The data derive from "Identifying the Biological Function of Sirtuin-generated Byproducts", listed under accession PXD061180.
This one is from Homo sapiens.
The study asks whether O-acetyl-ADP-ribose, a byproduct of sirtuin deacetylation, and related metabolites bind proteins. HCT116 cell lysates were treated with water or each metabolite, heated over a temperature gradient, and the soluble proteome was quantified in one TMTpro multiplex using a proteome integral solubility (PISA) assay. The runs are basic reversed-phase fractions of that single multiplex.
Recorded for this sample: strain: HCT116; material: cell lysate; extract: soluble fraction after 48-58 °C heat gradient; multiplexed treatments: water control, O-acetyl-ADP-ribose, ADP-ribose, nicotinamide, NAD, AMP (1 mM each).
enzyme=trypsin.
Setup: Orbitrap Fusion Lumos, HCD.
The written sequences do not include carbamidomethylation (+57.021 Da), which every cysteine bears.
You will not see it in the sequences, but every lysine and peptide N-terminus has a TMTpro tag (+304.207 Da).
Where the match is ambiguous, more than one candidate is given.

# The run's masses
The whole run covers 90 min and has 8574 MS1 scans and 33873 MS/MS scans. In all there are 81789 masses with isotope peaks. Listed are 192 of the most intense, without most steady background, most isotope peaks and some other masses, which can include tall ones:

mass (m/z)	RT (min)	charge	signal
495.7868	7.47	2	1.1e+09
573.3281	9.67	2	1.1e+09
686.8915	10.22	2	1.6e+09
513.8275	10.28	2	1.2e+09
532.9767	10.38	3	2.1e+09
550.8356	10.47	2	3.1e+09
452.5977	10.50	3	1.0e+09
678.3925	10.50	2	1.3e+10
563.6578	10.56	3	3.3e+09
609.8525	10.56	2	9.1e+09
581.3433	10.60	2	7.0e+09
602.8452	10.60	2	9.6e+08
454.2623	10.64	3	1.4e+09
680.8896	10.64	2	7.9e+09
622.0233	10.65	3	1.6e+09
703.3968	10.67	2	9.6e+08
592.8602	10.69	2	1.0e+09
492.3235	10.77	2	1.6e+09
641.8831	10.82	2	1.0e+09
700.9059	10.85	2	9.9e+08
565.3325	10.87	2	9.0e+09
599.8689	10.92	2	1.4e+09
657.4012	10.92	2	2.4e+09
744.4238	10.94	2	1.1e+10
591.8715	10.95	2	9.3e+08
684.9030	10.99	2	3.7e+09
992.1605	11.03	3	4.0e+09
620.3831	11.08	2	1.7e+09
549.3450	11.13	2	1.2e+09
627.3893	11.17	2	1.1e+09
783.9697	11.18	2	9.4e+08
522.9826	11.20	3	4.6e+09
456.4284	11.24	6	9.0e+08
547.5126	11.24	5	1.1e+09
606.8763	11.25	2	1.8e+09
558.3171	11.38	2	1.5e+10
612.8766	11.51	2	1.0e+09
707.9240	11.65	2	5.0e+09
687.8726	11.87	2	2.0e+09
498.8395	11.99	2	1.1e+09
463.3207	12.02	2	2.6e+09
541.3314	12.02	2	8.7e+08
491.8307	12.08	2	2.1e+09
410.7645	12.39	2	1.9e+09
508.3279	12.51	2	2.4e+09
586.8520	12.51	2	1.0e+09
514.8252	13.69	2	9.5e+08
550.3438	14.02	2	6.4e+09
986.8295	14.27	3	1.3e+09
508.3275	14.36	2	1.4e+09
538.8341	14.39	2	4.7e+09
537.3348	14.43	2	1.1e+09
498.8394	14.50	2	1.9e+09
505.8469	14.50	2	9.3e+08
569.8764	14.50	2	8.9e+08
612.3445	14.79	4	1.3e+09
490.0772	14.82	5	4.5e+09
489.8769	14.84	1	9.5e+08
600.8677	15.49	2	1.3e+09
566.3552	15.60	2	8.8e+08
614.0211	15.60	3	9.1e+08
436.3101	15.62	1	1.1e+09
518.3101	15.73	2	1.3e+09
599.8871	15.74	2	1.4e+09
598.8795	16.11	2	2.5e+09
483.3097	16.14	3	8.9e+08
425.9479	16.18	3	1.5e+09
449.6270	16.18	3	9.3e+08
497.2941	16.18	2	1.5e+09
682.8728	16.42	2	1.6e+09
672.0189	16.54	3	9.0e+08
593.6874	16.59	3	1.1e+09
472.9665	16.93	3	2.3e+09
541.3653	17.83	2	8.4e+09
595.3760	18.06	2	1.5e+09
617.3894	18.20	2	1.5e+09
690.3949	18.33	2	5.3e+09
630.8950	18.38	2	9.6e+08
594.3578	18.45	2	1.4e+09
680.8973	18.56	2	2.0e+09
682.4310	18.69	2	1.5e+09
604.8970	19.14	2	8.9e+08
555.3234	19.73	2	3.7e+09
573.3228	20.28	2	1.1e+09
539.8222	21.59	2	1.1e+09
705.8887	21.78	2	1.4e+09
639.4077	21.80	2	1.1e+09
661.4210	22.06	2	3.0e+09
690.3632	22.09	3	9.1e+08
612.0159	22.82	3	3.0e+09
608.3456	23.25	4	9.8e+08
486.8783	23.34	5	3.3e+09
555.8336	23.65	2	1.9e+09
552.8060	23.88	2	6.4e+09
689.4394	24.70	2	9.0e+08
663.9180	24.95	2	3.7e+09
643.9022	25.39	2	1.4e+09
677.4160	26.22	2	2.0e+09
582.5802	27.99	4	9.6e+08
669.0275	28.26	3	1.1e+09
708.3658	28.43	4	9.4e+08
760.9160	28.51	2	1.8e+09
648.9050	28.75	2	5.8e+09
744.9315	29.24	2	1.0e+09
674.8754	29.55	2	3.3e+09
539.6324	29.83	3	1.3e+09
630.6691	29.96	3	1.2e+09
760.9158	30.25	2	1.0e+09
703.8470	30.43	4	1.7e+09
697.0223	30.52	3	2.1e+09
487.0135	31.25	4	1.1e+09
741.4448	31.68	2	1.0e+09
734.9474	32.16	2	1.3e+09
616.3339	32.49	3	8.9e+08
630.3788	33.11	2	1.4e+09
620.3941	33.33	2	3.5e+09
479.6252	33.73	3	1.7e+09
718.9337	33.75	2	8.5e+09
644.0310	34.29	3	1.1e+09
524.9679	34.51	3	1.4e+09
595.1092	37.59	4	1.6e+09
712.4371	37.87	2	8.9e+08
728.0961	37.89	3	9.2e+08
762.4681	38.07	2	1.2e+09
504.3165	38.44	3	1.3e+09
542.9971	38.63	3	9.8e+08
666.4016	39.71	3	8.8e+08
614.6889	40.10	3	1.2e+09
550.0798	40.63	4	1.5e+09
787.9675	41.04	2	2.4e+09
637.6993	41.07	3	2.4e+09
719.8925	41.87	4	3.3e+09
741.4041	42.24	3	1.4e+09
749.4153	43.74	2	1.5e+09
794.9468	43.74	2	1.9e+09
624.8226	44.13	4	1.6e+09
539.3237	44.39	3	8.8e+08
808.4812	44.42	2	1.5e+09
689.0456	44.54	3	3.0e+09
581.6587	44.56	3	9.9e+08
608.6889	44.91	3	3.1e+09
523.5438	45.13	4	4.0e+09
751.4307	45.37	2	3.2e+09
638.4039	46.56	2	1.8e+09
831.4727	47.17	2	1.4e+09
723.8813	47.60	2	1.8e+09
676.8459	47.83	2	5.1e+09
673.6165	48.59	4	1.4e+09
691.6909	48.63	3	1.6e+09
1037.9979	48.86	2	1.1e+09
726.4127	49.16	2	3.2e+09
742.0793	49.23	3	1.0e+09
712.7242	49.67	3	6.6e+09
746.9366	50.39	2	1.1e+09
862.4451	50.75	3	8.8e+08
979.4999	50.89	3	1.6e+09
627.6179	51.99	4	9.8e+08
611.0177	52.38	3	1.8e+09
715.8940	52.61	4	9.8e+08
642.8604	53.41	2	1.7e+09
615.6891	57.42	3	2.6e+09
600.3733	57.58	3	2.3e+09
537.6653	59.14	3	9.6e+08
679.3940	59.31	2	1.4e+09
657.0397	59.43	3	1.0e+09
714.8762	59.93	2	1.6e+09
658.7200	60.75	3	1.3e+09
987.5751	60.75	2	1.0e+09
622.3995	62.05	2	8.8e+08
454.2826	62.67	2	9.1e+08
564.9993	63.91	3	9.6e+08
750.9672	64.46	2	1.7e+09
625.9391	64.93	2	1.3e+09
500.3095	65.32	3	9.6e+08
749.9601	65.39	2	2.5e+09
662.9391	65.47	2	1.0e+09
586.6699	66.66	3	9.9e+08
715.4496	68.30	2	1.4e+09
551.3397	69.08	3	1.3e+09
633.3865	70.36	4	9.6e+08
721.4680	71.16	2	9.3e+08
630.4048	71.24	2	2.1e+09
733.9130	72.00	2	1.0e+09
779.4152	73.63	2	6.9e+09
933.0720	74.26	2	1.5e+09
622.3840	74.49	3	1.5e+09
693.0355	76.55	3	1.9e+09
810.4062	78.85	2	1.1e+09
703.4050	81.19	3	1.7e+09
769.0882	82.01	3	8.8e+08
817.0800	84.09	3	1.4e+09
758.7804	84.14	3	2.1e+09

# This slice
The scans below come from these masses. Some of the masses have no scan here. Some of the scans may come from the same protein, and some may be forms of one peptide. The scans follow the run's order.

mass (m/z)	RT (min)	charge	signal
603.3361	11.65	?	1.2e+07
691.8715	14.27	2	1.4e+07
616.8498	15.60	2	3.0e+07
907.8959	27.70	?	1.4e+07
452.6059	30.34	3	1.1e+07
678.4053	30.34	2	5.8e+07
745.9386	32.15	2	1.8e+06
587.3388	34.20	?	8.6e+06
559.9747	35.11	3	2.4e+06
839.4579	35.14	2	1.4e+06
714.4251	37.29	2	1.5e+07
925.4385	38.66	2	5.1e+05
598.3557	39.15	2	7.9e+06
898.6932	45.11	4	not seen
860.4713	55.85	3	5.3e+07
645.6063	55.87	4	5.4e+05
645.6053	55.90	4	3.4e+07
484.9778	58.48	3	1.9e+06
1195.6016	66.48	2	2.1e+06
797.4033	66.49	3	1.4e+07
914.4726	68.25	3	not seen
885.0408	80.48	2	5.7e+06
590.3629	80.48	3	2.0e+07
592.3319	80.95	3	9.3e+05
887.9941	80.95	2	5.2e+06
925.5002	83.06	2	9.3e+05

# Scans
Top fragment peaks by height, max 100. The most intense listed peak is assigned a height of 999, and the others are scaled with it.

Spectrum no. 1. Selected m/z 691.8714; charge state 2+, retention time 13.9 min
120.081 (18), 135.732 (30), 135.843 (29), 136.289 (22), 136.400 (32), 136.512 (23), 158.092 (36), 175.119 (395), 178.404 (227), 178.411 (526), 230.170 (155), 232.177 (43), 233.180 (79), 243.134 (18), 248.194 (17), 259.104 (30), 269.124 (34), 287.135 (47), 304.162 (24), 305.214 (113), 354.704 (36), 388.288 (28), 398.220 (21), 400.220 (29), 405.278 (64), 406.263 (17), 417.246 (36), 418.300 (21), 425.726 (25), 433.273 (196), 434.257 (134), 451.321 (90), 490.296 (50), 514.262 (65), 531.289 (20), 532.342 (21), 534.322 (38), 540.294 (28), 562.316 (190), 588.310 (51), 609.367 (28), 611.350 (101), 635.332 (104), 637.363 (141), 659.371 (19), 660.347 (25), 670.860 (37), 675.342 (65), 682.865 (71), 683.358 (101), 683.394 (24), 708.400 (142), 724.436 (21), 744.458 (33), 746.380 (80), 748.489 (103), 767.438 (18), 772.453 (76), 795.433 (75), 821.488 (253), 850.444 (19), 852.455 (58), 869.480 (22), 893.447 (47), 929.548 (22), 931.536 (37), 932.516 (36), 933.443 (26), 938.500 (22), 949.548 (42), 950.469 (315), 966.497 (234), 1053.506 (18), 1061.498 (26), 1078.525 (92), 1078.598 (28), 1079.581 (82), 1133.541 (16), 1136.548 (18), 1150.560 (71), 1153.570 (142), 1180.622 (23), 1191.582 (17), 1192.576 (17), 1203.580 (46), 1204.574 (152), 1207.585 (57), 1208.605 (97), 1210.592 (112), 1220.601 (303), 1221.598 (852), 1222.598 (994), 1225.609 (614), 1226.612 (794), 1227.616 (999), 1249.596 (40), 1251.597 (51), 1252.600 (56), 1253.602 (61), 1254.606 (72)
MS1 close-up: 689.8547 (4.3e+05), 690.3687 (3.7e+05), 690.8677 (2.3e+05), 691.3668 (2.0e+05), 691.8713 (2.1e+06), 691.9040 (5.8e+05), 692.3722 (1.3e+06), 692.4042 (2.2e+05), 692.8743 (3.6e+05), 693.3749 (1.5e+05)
Best candidate: no confident match

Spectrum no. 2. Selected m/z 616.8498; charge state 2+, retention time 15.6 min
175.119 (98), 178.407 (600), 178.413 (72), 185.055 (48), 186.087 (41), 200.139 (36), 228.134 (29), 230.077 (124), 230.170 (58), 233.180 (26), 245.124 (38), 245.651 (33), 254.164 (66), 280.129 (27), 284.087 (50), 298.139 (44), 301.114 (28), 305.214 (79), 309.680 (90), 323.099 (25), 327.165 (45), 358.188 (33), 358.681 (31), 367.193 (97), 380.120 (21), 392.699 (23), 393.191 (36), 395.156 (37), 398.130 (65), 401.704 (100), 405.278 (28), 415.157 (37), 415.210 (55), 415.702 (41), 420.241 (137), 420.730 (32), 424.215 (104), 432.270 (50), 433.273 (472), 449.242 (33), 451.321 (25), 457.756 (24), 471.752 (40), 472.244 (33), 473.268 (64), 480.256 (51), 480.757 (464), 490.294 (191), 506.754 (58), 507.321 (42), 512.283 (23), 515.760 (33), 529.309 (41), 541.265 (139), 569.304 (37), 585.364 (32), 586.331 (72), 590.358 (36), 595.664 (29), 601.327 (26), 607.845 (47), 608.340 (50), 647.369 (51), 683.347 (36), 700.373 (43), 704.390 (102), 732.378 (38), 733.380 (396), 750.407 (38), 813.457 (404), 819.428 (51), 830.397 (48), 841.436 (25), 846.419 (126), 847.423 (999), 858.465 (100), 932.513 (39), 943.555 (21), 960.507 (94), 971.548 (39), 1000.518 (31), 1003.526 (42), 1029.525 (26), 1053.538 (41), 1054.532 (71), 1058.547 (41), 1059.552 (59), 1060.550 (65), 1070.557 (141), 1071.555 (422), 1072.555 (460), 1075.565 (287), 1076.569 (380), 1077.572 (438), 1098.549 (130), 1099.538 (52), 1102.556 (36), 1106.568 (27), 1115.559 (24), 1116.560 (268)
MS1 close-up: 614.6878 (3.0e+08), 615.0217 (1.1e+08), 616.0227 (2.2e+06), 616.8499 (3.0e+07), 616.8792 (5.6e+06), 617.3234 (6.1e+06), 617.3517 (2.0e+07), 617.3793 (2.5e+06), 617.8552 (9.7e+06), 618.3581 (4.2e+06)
Best candidate: DLNGPGLSR, 0.90
Peak assignments:
813.457: y8
420.241: b1
704.390: b4
858.465: b6
175.119: y1
305.214: intact tag
586.331: y6
647.369: b3
608.340: p-NH3++
607.845: p-H2O++
700.373: y7
529.309: y5
971.548: b7
245.124: y2-NH3
569.304: y6-NH3
683.347: y7-NH3
841.436: b6-NH3
512.283: y5-NH3
943.555: a7

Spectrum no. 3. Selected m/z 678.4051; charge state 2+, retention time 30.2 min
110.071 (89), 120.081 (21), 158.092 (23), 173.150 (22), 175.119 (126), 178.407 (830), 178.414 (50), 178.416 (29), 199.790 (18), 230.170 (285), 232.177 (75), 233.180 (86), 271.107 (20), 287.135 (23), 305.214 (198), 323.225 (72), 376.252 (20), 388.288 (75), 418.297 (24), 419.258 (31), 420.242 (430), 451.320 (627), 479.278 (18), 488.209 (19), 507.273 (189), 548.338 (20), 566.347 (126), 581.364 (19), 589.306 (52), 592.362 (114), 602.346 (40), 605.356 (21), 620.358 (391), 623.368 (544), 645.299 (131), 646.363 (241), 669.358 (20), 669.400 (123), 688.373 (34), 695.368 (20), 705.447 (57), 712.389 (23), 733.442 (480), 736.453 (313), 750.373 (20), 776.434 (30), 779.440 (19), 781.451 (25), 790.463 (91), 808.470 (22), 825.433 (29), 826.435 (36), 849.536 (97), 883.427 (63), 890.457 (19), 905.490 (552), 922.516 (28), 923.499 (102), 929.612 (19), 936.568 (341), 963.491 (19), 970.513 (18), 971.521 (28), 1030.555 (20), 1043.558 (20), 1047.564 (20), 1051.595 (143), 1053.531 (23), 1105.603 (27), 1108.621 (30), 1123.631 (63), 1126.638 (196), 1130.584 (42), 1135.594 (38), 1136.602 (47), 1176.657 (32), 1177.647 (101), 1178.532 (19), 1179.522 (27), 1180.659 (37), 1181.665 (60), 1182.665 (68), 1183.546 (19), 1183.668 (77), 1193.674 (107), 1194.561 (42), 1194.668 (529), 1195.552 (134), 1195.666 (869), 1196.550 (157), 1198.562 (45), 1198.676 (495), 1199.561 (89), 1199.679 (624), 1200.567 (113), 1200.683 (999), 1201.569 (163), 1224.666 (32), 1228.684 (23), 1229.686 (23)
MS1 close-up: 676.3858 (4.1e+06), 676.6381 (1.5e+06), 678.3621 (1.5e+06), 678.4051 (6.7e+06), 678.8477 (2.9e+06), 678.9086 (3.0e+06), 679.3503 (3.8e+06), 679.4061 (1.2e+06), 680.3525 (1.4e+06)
Best candidate: DSLLGDK, 0.90; DSLIGDK, 0.05
Peak assignments (first sequence):
451.320: y1
905.490: b6
623.368: y3
733.442: b4
420.242: b1
620.358: b3
936.568: y6
736.453: y4
305.214: intact tag
507.273: b2
566.347: y2
669.400: p-H2O++
592.362: a3
849.536: y5
790.463: b5
705.447: a4
602.346: b3-H2O
605.356: y3-H2O
548.338: y2-H2O
479.278: a2

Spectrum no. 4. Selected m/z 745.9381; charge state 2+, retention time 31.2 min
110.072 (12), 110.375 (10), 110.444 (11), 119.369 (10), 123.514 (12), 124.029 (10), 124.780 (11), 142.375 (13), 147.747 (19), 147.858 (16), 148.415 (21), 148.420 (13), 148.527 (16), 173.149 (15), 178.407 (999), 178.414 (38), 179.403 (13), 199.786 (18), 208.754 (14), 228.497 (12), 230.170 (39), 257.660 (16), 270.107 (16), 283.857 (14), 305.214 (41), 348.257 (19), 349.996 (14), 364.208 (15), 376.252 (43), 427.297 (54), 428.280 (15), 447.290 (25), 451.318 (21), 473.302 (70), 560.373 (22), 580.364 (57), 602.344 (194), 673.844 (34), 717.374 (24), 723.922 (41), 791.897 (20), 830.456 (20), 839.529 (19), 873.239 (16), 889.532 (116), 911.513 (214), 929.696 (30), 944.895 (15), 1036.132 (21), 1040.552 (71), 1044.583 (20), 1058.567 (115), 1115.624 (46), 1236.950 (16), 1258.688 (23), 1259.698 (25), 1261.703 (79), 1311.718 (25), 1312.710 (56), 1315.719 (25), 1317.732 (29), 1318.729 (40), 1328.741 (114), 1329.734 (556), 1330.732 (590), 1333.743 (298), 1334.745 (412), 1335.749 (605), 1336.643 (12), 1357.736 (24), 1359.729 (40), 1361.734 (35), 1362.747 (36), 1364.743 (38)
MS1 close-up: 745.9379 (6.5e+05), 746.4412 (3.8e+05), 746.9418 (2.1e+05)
Best candidate: AAITSYEK, 0.90
Peak assignments:
911.513: b6
1040.552: b7
580.364: y2
1115.624: y7
376.252: b1
305.214: intact tag
447.290: b2
560.373: b3
451.318: y1
830.456: y4
1044.583: y6
348.257: a1

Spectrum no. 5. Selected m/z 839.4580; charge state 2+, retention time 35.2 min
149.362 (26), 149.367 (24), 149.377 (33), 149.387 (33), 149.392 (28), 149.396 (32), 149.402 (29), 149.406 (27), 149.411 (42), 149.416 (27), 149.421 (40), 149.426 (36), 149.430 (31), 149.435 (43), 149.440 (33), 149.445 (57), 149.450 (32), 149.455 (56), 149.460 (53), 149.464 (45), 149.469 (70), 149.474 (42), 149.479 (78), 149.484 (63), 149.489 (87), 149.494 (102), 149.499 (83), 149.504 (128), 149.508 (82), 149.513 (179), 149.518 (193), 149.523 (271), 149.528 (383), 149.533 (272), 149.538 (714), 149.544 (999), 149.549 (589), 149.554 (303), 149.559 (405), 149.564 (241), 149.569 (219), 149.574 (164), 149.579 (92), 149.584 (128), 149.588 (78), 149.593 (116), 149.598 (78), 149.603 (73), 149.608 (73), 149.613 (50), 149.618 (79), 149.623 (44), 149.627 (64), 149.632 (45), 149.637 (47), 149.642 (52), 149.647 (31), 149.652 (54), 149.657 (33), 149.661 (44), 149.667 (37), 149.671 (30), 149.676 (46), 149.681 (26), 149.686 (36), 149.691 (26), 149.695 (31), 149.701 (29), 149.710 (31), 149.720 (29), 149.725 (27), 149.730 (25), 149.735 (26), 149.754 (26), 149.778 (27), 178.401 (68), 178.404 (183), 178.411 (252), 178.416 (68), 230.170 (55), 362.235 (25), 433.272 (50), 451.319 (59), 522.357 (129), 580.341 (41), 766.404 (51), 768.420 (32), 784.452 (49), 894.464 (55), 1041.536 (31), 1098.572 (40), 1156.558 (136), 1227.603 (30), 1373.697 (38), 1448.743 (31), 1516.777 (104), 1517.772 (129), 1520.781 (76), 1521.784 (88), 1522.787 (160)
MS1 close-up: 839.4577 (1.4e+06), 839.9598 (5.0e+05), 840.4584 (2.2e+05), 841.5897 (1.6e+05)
Best candidate: GAFGEQFDAK, 0.90
Peak assignments:
1156.558: b8
522.357: y2
451.319: y1
894.464: b6
766.404: b5
433.272: b2
784.452: y4
580.341: b3
1098.572: y7
1041.536: b7
1227.603: b9
362.235: b1

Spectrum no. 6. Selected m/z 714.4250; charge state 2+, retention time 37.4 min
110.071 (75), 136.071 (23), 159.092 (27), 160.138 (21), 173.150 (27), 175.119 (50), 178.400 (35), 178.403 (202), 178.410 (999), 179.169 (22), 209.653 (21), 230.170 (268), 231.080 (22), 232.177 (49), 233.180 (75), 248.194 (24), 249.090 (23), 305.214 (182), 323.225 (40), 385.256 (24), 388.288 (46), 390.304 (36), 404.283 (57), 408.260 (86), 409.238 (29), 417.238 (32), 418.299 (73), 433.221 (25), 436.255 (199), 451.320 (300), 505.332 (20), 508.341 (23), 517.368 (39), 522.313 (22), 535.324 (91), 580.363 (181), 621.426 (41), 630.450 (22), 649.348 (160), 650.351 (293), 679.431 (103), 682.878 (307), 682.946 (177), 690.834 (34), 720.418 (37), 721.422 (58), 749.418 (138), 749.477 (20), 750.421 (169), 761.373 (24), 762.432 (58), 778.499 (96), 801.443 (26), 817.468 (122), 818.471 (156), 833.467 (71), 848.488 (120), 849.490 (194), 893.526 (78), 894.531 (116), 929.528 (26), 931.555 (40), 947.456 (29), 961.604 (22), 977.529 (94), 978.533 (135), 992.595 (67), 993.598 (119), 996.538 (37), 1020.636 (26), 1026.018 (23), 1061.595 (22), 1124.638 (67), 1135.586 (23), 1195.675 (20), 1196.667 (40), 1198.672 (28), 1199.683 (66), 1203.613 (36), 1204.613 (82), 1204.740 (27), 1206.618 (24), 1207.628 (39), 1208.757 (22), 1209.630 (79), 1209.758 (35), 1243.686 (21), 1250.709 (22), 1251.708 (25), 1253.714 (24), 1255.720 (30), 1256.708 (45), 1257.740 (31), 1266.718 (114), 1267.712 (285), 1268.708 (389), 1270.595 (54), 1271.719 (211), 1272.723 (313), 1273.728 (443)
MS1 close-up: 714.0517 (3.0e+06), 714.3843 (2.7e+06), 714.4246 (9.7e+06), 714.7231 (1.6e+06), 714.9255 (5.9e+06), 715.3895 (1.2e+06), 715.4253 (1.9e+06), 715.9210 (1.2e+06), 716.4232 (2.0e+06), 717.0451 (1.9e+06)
Best candidate: MVDVVEK, 0.99
Peak assignments:
451.320: y1
650.351: b3
436.255: b1
305.214: intact tag
580.363: y2
749.418: b4
848.488: b5
679.431: y3
778.499: y4
977.529: b6
535.324: b2
408.260: a1
893.526: y5
992.595: y6
721.422: a4

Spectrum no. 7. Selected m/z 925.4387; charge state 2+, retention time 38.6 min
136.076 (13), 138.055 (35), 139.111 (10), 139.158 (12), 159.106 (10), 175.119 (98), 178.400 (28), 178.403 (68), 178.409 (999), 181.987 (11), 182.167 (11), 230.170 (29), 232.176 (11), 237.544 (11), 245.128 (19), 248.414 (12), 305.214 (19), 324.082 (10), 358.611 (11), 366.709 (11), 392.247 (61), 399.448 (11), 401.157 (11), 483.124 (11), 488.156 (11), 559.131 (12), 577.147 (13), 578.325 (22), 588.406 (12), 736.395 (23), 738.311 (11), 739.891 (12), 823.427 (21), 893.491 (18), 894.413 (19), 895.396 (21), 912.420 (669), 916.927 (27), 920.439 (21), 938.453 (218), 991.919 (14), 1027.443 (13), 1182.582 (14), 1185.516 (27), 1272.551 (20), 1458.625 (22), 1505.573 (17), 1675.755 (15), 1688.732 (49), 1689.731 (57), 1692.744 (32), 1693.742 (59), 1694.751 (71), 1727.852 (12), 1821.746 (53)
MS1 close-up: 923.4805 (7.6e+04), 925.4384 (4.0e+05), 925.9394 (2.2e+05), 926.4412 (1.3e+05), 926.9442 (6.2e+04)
Best candidate: SWSASDPFYTNDR, 0.99
Peak assignments:
912.420: y7
938.453: b6
175.119: y1
392.247: b1
1185.516: y10
916.927: p-NH3++
736.395: b4
578.325: b2
1458.625: y12
823.427: b5
920.439: b6-H2O
895.396: y7-NH3
1272.551: y11
305.214: intact tag
245.128: internal-PF
894.413: y7-H2O
1675.755: b12
1182.582: b8
1027.443: y8
136.076: Y immonium
738.311: internal-PFYTND

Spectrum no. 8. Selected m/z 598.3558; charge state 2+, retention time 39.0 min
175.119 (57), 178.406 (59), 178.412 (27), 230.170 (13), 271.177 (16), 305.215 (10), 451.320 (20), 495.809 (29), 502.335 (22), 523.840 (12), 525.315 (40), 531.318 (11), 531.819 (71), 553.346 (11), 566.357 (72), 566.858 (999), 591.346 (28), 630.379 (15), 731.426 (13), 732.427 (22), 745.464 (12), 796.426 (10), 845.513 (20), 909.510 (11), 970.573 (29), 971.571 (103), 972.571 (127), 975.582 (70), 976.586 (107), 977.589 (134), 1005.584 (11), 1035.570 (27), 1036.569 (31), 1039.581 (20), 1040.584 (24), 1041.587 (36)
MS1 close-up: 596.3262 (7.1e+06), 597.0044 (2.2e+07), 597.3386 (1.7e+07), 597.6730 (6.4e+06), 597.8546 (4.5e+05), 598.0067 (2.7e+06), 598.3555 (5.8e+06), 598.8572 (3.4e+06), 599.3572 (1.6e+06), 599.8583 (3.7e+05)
Best candidate: M[Oxidation]LETILR, 0.90
Peak assignments:
566.357: p-CH4SO++
175.119: y1
502.335: y4
271.177: y2-NH3
630.379: b3-CH4SO
731.426: b4-CH4SO
305.215: intact tag

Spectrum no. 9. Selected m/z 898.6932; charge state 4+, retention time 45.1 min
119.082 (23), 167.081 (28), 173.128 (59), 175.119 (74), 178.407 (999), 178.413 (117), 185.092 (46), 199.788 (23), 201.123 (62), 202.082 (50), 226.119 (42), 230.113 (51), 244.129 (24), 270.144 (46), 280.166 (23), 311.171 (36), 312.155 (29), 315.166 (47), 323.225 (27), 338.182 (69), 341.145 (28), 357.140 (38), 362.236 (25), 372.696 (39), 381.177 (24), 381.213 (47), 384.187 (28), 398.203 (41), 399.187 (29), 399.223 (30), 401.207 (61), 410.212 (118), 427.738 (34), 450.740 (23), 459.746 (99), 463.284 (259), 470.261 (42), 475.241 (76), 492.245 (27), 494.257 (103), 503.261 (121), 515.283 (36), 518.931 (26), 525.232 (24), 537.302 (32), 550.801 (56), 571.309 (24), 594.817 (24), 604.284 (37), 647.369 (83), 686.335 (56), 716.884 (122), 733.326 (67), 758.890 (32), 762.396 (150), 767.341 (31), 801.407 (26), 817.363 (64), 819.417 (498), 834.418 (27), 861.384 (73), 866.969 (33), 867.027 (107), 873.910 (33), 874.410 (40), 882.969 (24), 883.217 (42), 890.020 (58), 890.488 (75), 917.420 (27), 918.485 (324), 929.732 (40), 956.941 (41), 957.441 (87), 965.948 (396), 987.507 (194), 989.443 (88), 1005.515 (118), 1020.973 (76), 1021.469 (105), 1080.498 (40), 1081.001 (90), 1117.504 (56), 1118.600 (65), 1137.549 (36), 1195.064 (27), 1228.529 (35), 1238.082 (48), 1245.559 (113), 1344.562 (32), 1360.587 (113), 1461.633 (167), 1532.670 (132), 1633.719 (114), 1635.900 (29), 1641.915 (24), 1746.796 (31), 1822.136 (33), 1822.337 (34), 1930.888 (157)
Best candidate: GTPSDGVSLSNLTQPSLTATDQQQQEEHYR, 0.99
Peak assignments:
819.417: b6
965.948: y16++
918.485: b7
463.284: b2
987.507: b8-H2O
1461.633: y11
1930.888: y16
762.396: b5
1532.670: y12
1005.515: b8
1633.719: y13
1360.587: y10
1245.559: y9
1021.469: y17-NH3++
1081.001: y18++ isotope
989.443: y7
957.441: y16-NH3++
647.369: b4
1020.973: y17-H2O++
475.241: y3
890.488: a7
175.119: y1
861.384: y6
338.182: y2
733.326: y5
1118.600: b9
817.363: y13++
201.123: internal-SL
173.128: internal-SL-CO
1117.504: y8
230.113: internal-TQ
202.082: internal-SN
315.166: internal-LSN
185.092: internal-PS
226.119: internal-QP
470.261: internal-PSLTA
956.941: y16-H2O++
874.410: y14++ isotope
1080.498: y18++
357.140: internal-PSDG
604.284: y4
1228.529: y9-NH3
873.910: y14++
1746.796: y14
399.223: internal-PSLT
167.081: internal-PS-H2O
917.420: y15++
801.407: b6-H2O
362.236: b1
244.129: internal-GVS
571.309: internal-PSLTAT

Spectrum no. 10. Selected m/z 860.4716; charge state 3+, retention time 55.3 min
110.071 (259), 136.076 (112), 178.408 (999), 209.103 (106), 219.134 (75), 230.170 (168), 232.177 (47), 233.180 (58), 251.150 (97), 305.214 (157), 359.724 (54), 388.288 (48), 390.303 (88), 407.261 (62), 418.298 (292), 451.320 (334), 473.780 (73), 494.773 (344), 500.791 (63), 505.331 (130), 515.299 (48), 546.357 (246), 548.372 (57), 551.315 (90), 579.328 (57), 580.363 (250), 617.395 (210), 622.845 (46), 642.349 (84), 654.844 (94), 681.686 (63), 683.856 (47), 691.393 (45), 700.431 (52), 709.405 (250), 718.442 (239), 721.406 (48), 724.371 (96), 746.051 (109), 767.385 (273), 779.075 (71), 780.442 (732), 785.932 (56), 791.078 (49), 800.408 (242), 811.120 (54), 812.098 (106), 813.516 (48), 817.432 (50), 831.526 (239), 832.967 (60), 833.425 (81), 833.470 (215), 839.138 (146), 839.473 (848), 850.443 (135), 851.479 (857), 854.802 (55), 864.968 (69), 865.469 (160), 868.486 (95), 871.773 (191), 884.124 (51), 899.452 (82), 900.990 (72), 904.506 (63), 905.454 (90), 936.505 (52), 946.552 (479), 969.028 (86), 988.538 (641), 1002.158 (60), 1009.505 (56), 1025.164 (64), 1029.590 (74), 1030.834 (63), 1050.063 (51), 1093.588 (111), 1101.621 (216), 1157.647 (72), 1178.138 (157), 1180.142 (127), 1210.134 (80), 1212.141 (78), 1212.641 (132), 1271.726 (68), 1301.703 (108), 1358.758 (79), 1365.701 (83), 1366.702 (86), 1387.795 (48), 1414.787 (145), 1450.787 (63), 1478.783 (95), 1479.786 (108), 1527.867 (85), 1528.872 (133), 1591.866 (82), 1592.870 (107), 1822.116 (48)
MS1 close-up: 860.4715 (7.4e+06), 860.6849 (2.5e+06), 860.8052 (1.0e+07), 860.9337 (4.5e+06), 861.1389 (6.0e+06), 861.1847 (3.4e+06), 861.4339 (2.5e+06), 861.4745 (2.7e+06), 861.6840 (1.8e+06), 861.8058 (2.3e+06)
Best candidate: LQATLDM[Oxidation]QSGIIHAAEEK, 0.99
Peak assignments:
851.479: y5
780.442: y4
988.538: y6
946.552: b6
494.773: y6++
451.320: y1
418.298: b1
110.071: H immonium
580.363: y2
709.405: y3
546.357: b2
831.526: b5
718.442: b4
1101.621: y7
833.470: y5-H2O
617.395: b3
305.214: intact tag
839.138: p-CH4SO+++
1414.787: b11-CH4SO
1528.872: b12-CH4SO isotope
1093.588: b7
1301.703: b10-CH4SO
1479.786: b11 isotope
1592.870: b12 isotope
209.103: internal-HA
251.150: internal-IH
1478.783: b11
551.315: y7++
390.303: a1
1366.702: b10 isotope
1527.867: b12-CH4SO
1365.701: b10
1591.866: b12
1358.758: y10
1029.590: b7-CH4SO
1157.647: b8-CH4SO
864.968: b13++
1271.726: y9
1450.787: a11
854.802: p-NH3+++
700.431: b4-H2O
817.432: y12++
813.516: b5-H2O
691.393: y3-H2O

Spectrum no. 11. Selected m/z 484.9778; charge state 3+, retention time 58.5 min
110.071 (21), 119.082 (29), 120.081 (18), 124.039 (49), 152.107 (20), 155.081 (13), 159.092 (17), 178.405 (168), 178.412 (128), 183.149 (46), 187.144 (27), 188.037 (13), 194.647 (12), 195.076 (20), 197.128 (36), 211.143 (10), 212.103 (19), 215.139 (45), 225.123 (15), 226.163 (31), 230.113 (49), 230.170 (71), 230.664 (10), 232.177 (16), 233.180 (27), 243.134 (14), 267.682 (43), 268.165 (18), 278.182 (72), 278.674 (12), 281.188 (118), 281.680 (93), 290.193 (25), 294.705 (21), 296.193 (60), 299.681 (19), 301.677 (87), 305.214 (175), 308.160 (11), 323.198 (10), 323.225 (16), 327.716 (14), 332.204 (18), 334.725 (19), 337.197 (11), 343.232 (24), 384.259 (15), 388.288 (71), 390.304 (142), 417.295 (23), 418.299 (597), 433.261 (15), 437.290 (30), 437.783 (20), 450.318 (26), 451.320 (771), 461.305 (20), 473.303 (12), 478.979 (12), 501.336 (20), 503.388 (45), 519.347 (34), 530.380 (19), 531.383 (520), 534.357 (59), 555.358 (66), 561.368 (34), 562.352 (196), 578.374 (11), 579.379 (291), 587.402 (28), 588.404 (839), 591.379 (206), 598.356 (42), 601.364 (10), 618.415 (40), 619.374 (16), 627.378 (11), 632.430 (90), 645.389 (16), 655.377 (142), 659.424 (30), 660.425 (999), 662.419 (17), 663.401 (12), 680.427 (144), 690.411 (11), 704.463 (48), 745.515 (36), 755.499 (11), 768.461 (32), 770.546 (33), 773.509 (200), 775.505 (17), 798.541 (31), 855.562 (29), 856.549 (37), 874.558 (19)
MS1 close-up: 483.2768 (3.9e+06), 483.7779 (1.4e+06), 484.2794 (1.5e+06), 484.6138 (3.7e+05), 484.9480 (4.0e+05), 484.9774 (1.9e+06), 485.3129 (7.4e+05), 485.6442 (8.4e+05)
Best candidate: LLELTQK, 0.75; other, 0.25
Peak assignments:
660.425: b3
451.320: y1
418.299: b1
531.383: b2
579.379: y2
773.509: b4
562.352: y2-NH3
305.214: intact tag
680.427: y3
390.304: a1
281.680: y2-NH3++
632.430: a3
230.113: internal-TQ
215.139: internal-LT
503.388: a2
856.549: b5-H2O
197.128: internal-LT-H2O
745.515: a4
561.368: y2-H2O
226.163: y1++
187.144: internal-LT-CO
290.193: y2++
212.103: internal-TQ-H2O
874.558: b5
332.204: y3-NH3++
662.419: y3-H2O
775.505: y4-H2O
225.123: internal-LE-H2O
243.134: internal-LE
663.401: y3-NH3
478.979: p-H2O+++
755.499: b4-H2O

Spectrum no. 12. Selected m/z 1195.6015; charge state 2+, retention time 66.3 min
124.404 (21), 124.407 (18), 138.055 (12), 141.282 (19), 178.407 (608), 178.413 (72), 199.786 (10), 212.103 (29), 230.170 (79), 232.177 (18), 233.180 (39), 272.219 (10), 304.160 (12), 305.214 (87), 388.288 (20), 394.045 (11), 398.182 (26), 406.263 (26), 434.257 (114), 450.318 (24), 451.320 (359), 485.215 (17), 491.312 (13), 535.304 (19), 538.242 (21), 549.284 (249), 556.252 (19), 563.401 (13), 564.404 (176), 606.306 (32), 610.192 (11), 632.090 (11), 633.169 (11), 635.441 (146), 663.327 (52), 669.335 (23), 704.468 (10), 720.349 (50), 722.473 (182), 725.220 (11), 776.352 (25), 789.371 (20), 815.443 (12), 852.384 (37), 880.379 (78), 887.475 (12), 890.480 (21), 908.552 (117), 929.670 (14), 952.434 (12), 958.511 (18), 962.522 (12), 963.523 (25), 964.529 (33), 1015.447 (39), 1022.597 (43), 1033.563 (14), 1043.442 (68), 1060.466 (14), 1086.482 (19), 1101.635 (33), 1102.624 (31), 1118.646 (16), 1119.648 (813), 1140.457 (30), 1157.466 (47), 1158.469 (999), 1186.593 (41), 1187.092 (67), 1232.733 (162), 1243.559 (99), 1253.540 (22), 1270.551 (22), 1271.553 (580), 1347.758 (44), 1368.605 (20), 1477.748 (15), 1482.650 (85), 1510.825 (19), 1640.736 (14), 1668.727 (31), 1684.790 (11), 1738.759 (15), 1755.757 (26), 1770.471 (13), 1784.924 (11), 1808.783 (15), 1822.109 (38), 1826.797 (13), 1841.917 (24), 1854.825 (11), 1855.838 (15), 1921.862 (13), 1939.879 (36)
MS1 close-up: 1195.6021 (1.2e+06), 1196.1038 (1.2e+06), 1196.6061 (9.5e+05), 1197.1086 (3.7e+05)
Best candidate: EDGGGCYDIPNWSALK, 0.99
Peak assignments:
1158.469: b8
1119.648: y7
1271.553: b9
451.320: y1
549.284: b2
722.473: y4
564.404: y2
1232.733: y8
635.441: y3
908.552: y5
434.257: b1
1243.559: a9
305.214: intact tag
1482.650: b11
880.379: b6
1043.442: b7
1187.092: p-NH3++
663.327: b4
720.349: b5
1347.758: y9
1022.597: y6
1186.593: p-H2O++
1015.447: a7
852.384: a6
1939.879: b15
1101.635: y7-H2O
606.306: b3
1102.624: y7-NH3
1668.727: b12
1140.457: b8-H2O
212.103: internal-PN
398.182: internal-PNW
1755.757: b13
406.263: a1
1841.917: y14
669.335: internal-PNWSAL
1253.540: b9-H2O
1368.605: b10
1510.825: y10
556.252: internal-PNWSA
485.215: internal-PNWS
1808.783: b14-H2O
1640.736: a12
1921.862: b15-H2O
1826.797: b14
704.468: y4-H2O

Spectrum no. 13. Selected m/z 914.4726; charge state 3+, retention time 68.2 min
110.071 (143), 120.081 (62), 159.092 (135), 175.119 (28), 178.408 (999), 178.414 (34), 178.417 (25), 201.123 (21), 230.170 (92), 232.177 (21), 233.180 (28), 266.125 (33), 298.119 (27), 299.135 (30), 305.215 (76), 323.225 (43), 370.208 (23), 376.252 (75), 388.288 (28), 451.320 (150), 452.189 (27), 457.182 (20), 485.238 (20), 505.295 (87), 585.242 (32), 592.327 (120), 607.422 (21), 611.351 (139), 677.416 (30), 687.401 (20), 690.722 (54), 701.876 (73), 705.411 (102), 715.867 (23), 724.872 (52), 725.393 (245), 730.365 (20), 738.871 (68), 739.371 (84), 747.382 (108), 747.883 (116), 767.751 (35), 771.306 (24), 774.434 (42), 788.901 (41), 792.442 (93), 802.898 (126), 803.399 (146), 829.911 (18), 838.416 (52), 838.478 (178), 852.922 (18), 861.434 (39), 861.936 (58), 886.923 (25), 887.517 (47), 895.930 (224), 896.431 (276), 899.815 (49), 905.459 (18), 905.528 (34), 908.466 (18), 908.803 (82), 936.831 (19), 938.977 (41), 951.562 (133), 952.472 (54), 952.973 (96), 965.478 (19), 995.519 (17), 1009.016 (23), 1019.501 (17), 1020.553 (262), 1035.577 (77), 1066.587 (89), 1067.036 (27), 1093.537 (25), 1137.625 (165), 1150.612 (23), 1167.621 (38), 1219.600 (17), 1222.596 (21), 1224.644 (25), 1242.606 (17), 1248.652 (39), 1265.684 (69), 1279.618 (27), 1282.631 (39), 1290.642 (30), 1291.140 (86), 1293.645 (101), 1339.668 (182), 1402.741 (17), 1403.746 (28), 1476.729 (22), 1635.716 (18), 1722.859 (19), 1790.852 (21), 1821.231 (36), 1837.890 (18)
Best candidate: AESISLDFGDHQADLLNCK, 0.99
Peak assignments:
896.431: b14++ isotope
1020.553: b7
725.393: y3
895.930: b14++
1339.668: b10
838.478: y4
1137.625: y7
451.320: y1
803.399: b12++ isotope
110.071: H immonium
611.351: y2
951.562: y5
802.898: b12++
592.327: b3
705.411: b4
952.973: b15++ isotope
792.442: b5
1066.587: y6
505.295: b2
739.371: b11++ isotope
908.803: p-NH3+++
305.215: intact tag
376.252: b1
701.876: y9++
1265.684: y8
738.871: b11++
120.081: F immonium
861.936: y12++ isotope
952.472: b15++
838.416: b13++
887.517: b6-H2O
774.434: b5-H2O
1248.652: y8-NH3
861.434: y12++
1167.621: b8
905.528: b6
266.125: internal-HQ
677.416: a4
1403.746: y9 isotope
452.189: internal-DHQA
1067.036: y16-NH3++
886.923: b14-H2O++
1224.644: b9
1009.016: b16++
1476.729: b11
201.123: internal-SI
1790.852: b14
687.401: b4-H2O
457.182: internal-FGDH
829.911: b13-NH3++
852.922: y12-NH3++
908.466: p-H2O+++
1402.741: y9

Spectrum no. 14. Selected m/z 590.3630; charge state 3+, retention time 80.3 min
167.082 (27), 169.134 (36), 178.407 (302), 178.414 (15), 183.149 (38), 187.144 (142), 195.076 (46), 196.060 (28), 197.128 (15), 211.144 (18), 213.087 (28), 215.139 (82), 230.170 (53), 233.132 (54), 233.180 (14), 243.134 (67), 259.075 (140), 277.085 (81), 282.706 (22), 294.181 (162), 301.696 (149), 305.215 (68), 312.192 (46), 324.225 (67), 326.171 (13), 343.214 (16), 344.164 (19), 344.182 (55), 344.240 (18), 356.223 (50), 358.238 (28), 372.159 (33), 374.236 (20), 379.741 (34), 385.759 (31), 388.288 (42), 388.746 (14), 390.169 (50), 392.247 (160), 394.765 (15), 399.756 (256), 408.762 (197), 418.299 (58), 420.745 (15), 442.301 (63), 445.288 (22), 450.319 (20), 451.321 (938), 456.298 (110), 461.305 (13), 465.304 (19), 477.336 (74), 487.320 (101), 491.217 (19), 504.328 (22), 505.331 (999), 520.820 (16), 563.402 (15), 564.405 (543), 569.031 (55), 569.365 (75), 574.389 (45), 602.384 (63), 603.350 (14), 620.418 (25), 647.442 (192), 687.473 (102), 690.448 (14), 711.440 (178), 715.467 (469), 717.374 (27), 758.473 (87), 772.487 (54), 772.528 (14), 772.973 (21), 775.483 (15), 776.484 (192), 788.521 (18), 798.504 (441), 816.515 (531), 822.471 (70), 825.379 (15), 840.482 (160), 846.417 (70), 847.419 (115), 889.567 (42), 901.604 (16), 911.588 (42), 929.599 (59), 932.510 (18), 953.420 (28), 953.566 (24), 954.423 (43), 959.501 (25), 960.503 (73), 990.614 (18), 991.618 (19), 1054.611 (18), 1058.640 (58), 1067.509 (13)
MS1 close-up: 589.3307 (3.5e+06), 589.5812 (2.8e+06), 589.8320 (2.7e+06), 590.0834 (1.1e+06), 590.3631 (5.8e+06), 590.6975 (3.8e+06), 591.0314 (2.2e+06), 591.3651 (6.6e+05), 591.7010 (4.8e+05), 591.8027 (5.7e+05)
Best candidate: SLPITIEM[Oxidation]LK, 0.99
Peak assignments:
505.331: b2
451.321: y1
564.405: y2
816.515: b5
715.467: b4
798.504: b5-H2O
776.484: y4-CH4SO
647.442: y3-CH4SO
711.440: y3
294.181: internal-PIT-H2O
392.247: b1
840.482: y4
187.144: internal-IT-CO
259.075: internal-EM[Oxidation]-H2O
687.473: a4
487.320: b2-H2O
215.139: internal-IT
277.085: internal-EM[Oxidation]
569.365: p-CH4SO+++ isotope
477.336: a2
822.471: y4-H2O
305.215: intact tag
243.134: internal-IE
324.225: y3-CH4SO++
602.384: b3
929.599: b6
1058.640: b7
569.031: p-CH4SO+++
344.182: internal-TIE
356.223: y3++
390.169: internal-IEM[Oxidation]
312.192: internal-PIT
574.389: a3
889.567: y5-CH4SO
911.588: b6-H2O
183.149: internal-LP-CO
372.159: internal-IEM[Oxidation]-H2O
953.566: y5
282.706: y2++
491.217: internal-TIEM[Oxidation]
991.618: y6-CH4SO isotope
211.144: internal-LP
990.614: y6-CH4SO
788.521: a5
1054.611: y6
901.604: a6
197.128: internal-IT-H2O
420.745: y4++
388.746: y4-CH4SO++
326.171: internal-TIE-H2O

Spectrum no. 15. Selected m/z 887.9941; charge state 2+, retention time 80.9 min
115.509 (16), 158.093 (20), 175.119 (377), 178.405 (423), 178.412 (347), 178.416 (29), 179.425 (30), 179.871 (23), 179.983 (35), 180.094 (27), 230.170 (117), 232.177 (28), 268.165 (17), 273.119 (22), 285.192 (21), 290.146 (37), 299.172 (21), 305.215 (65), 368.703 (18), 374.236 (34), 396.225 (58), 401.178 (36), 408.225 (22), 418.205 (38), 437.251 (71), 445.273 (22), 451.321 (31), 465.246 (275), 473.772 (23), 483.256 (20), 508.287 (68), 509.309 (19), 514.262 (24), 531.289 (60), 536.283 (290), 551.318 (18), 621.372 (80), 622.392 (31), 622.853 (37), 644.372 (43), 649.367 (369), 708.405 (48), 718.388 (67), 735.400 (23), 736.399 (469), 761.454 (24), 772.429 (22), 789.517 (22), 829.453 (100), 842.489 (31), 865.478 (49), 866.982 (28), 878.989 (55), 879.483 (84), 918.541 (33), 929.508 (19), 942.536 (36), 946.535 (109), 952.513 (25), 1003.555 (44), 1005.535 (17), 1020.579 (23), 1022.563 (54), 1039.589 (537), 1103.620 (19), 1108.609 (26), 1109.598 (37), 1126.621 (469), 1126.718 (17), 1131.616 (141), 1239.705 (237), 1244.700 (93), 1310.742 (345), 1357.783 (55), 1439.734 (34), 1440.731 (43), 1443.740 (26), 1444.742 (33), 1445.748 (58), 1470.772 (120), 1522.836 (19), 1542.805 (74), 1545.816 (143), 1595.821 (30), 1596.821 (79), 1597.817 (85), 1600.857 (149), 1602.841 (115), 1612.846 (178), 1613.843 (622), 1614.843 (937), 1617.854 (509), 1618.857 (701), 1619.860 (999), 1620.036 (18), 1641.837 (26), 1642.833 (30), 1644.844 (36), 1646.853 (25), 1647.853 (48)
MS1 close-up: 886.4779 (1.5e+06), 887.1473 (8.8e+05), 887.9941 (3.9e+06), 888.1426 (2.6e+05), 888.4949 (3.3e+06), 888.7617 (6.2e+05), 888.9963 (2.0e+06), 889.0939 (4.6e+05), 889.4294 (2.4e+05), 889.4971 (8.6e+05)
Best candidate: CALSPLGQLLQDR, 0.99
Peak assignments:
1039.589: y9
1126.621: y10
736.399: b4
175.119: y1
649.367: b3
1310.742: y12
536.283: b2
465.246: b1
1239.705: y11
1600.857: b12
1131.616: b8
946.535: b6
829.453: y7
1244.700: b9
879.483: p-NH3++
621.372: a3
437.251: a1
508.287: a2
718.388: b4-H2O
305.215: intact tag
531.289: y4
396.225: internal-PLGQ
1357.783: b10
878.989: p-H2O++
1022.563: y9-NH3
708.405: a4
1003.555: b7
644.372: y5
418.205: y3
1109.598: y10-NH3
290.146: y2
942.536: y8
401.178: y3-NH3
918.541: a6
622.392: internal-PLGQLL
1108.609: y10-H2O
514.262: y4-NH3
772.429: y6
273.119: y2-NH3
299.172: internal-LGQ
158.093: y1-NH3
509.309: internal-PLGQL
1103.620: a8
268.165: internal-PLG

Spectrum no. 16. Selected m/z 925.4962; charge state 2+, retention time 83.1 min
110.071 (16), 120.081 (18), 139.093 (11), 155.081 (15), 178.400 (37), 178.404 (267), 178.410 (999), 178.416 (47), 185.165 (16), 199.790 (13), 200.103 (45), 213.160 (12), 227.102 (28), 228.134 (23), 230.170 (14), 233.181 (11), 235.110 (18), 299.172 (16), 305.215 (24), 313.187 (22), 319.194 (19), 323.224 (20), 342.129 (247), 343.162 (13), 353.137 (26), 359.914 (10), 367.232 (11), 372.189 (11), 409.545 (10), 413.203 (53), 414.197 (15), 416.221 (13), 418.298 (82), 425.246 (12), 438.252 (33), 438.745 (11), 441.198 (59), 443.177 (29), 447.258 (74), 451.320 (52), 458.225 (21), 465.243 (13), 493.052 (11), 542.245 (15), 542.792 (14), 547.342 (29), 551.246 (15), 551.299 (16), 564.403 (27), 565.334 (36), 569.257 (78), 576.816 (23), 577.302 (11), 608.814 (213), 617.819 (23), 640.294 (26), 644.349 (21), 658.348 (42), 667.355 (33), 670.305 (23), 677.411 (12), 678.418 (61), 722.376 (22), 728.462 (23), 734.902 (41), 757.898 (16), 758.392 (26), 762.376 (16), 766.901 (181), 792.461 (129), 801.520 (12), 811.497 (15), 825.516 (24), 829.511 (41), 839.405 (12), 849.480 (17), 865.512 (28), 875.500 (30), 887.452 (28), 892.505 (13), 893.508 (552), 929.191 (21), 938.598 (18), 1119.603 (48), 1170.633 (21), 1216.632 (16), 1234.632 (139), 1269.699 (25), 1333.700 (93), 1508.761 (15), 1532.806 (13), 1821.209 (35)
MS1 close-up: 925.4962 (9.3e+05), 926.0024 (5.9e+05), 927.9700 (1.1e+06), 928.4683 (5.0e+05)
Best candidate: IM[Oxidation]LNTPEDVQALVS, 0.99
Peak assignments:
893.508: b5
342.129: internal-PED
1234.632: b8
792.461: b4
1333.700: b9
418.298: b1
569.257: internal-PEDVQ
678.418: b3
441.198: internal-PEDV
1119.603: b7
829.511: b5-CH4SO
565.334: b2
875.500: b5-H2O
443.177: internal-TPED
865.512: a5
640.294: internal-PEDVQA
1269.699: b9-CH4SO
305.215: intact tag
728.462: b4-CH4SO
313.187: internal-QAL
1170.633: b8-CH4SO
299.172: internal-VQA
414.197: internal-DVQA
1532.806: b11
343.162: internal-DVQ

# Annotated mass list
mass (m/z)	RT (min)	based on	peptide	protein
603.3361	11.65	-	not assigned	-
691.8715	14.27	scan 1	not assigned	-
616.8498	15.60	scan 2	DLNGPGLSR	RPRD2
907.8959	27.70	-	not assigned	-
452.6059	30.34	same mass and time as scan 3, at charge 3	DSLLGDK	MCM7 (or a close relative)
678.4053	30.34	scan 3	DSLLGDK	MCM7 (or a close relative)
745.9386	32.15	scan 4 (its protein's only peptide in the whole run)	AAITSYEK	FCER1G (rests on one peptide)
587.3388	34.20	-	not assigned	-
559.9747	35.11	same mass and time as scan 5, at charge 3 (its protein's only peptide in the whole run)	GAFGEQFDAK	TRERF1 (rests on one peptide)
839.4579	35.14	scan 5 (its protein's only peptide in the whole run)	GAFGEQFDAK	TRERF1 (rests on one peptide)
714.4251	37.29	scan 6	MVDVVEK	MCM7
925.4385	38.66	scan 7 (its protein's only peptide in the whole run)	SWSASDPFYTNDR	ATP11B (rests on one peptide)
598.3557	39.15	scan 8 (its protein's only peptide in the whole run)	M[Oxidation]LETILR	CNOT3 (rests on one peptide)
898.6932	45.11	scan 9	GTPSDGVSLSNLTQPSLTATDQQQQEEHYR	RPRD2
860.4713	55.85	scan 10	LQATLDM[Oxidation]QSGIIHAAEEK	PSMD11
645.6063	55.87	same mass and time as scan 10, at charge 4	LQATLDM[Oxidation]QSGIIHAAEEK	PSMD11
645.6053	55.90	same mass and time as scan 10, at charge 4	LQATLDM[Oxidation]QSGIIHAAEEK	PSMD11
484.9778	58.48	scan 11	LLELTQK (uncertain)	-
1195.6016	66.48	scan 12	EDGGGCYDIPNWSALK	AGL
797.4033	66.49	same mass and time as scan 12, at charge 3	EDGGGCYDIPNWSALK	AGL
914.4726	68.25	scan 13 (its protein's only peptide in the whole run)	AESISLDFGDHQADLLNCK	JMJD1C (rests on one peptide)
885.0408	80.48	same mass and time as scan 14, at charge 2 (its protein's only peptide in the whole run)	SLPITIEM[Oxidation]LK	PHACTR4 (rests on one peptide)
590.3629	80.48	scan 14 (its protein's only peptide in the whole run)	SLPITIEM[Oxidation]LK	PHACTR4 (rests on one peptide)
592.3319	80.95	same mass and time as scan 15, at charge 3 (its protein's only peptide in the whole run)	CALSPLGQLLQDR	SLC16A3 (rests on one peptide)
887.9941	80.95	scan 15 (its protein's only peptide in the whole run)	CALSPLGQLLQDR	SLC16A3 (rests on one peptide)
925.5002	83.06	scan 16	IM[Oxidation]LNTPEDVQALVS	PSMD11

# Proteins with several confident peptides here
- Scans 2 and 9: 2 peptides of Regulation of nuclear pre-mRNA domain-containing protein 2 (RPRD2, Q5VT52). These scans cover residues 1033-1062 and 1356-1364 of its 1461 residues.
- Scans 3 and 6: 2 peptides of DNA replication licensing factor MCM7 (MCM7, P33993). These scans cover residues 621-627 and 642-648 of its 719 residues. 1 of the peptides could also come from a close relative.
- Scans 10 and 16: 2 peptides of 26S proteasome non-ATPase regulatory subunit 11 (PSMD11, O00231). These scans cover residues 206-223 and 259-272 of its 422 residues.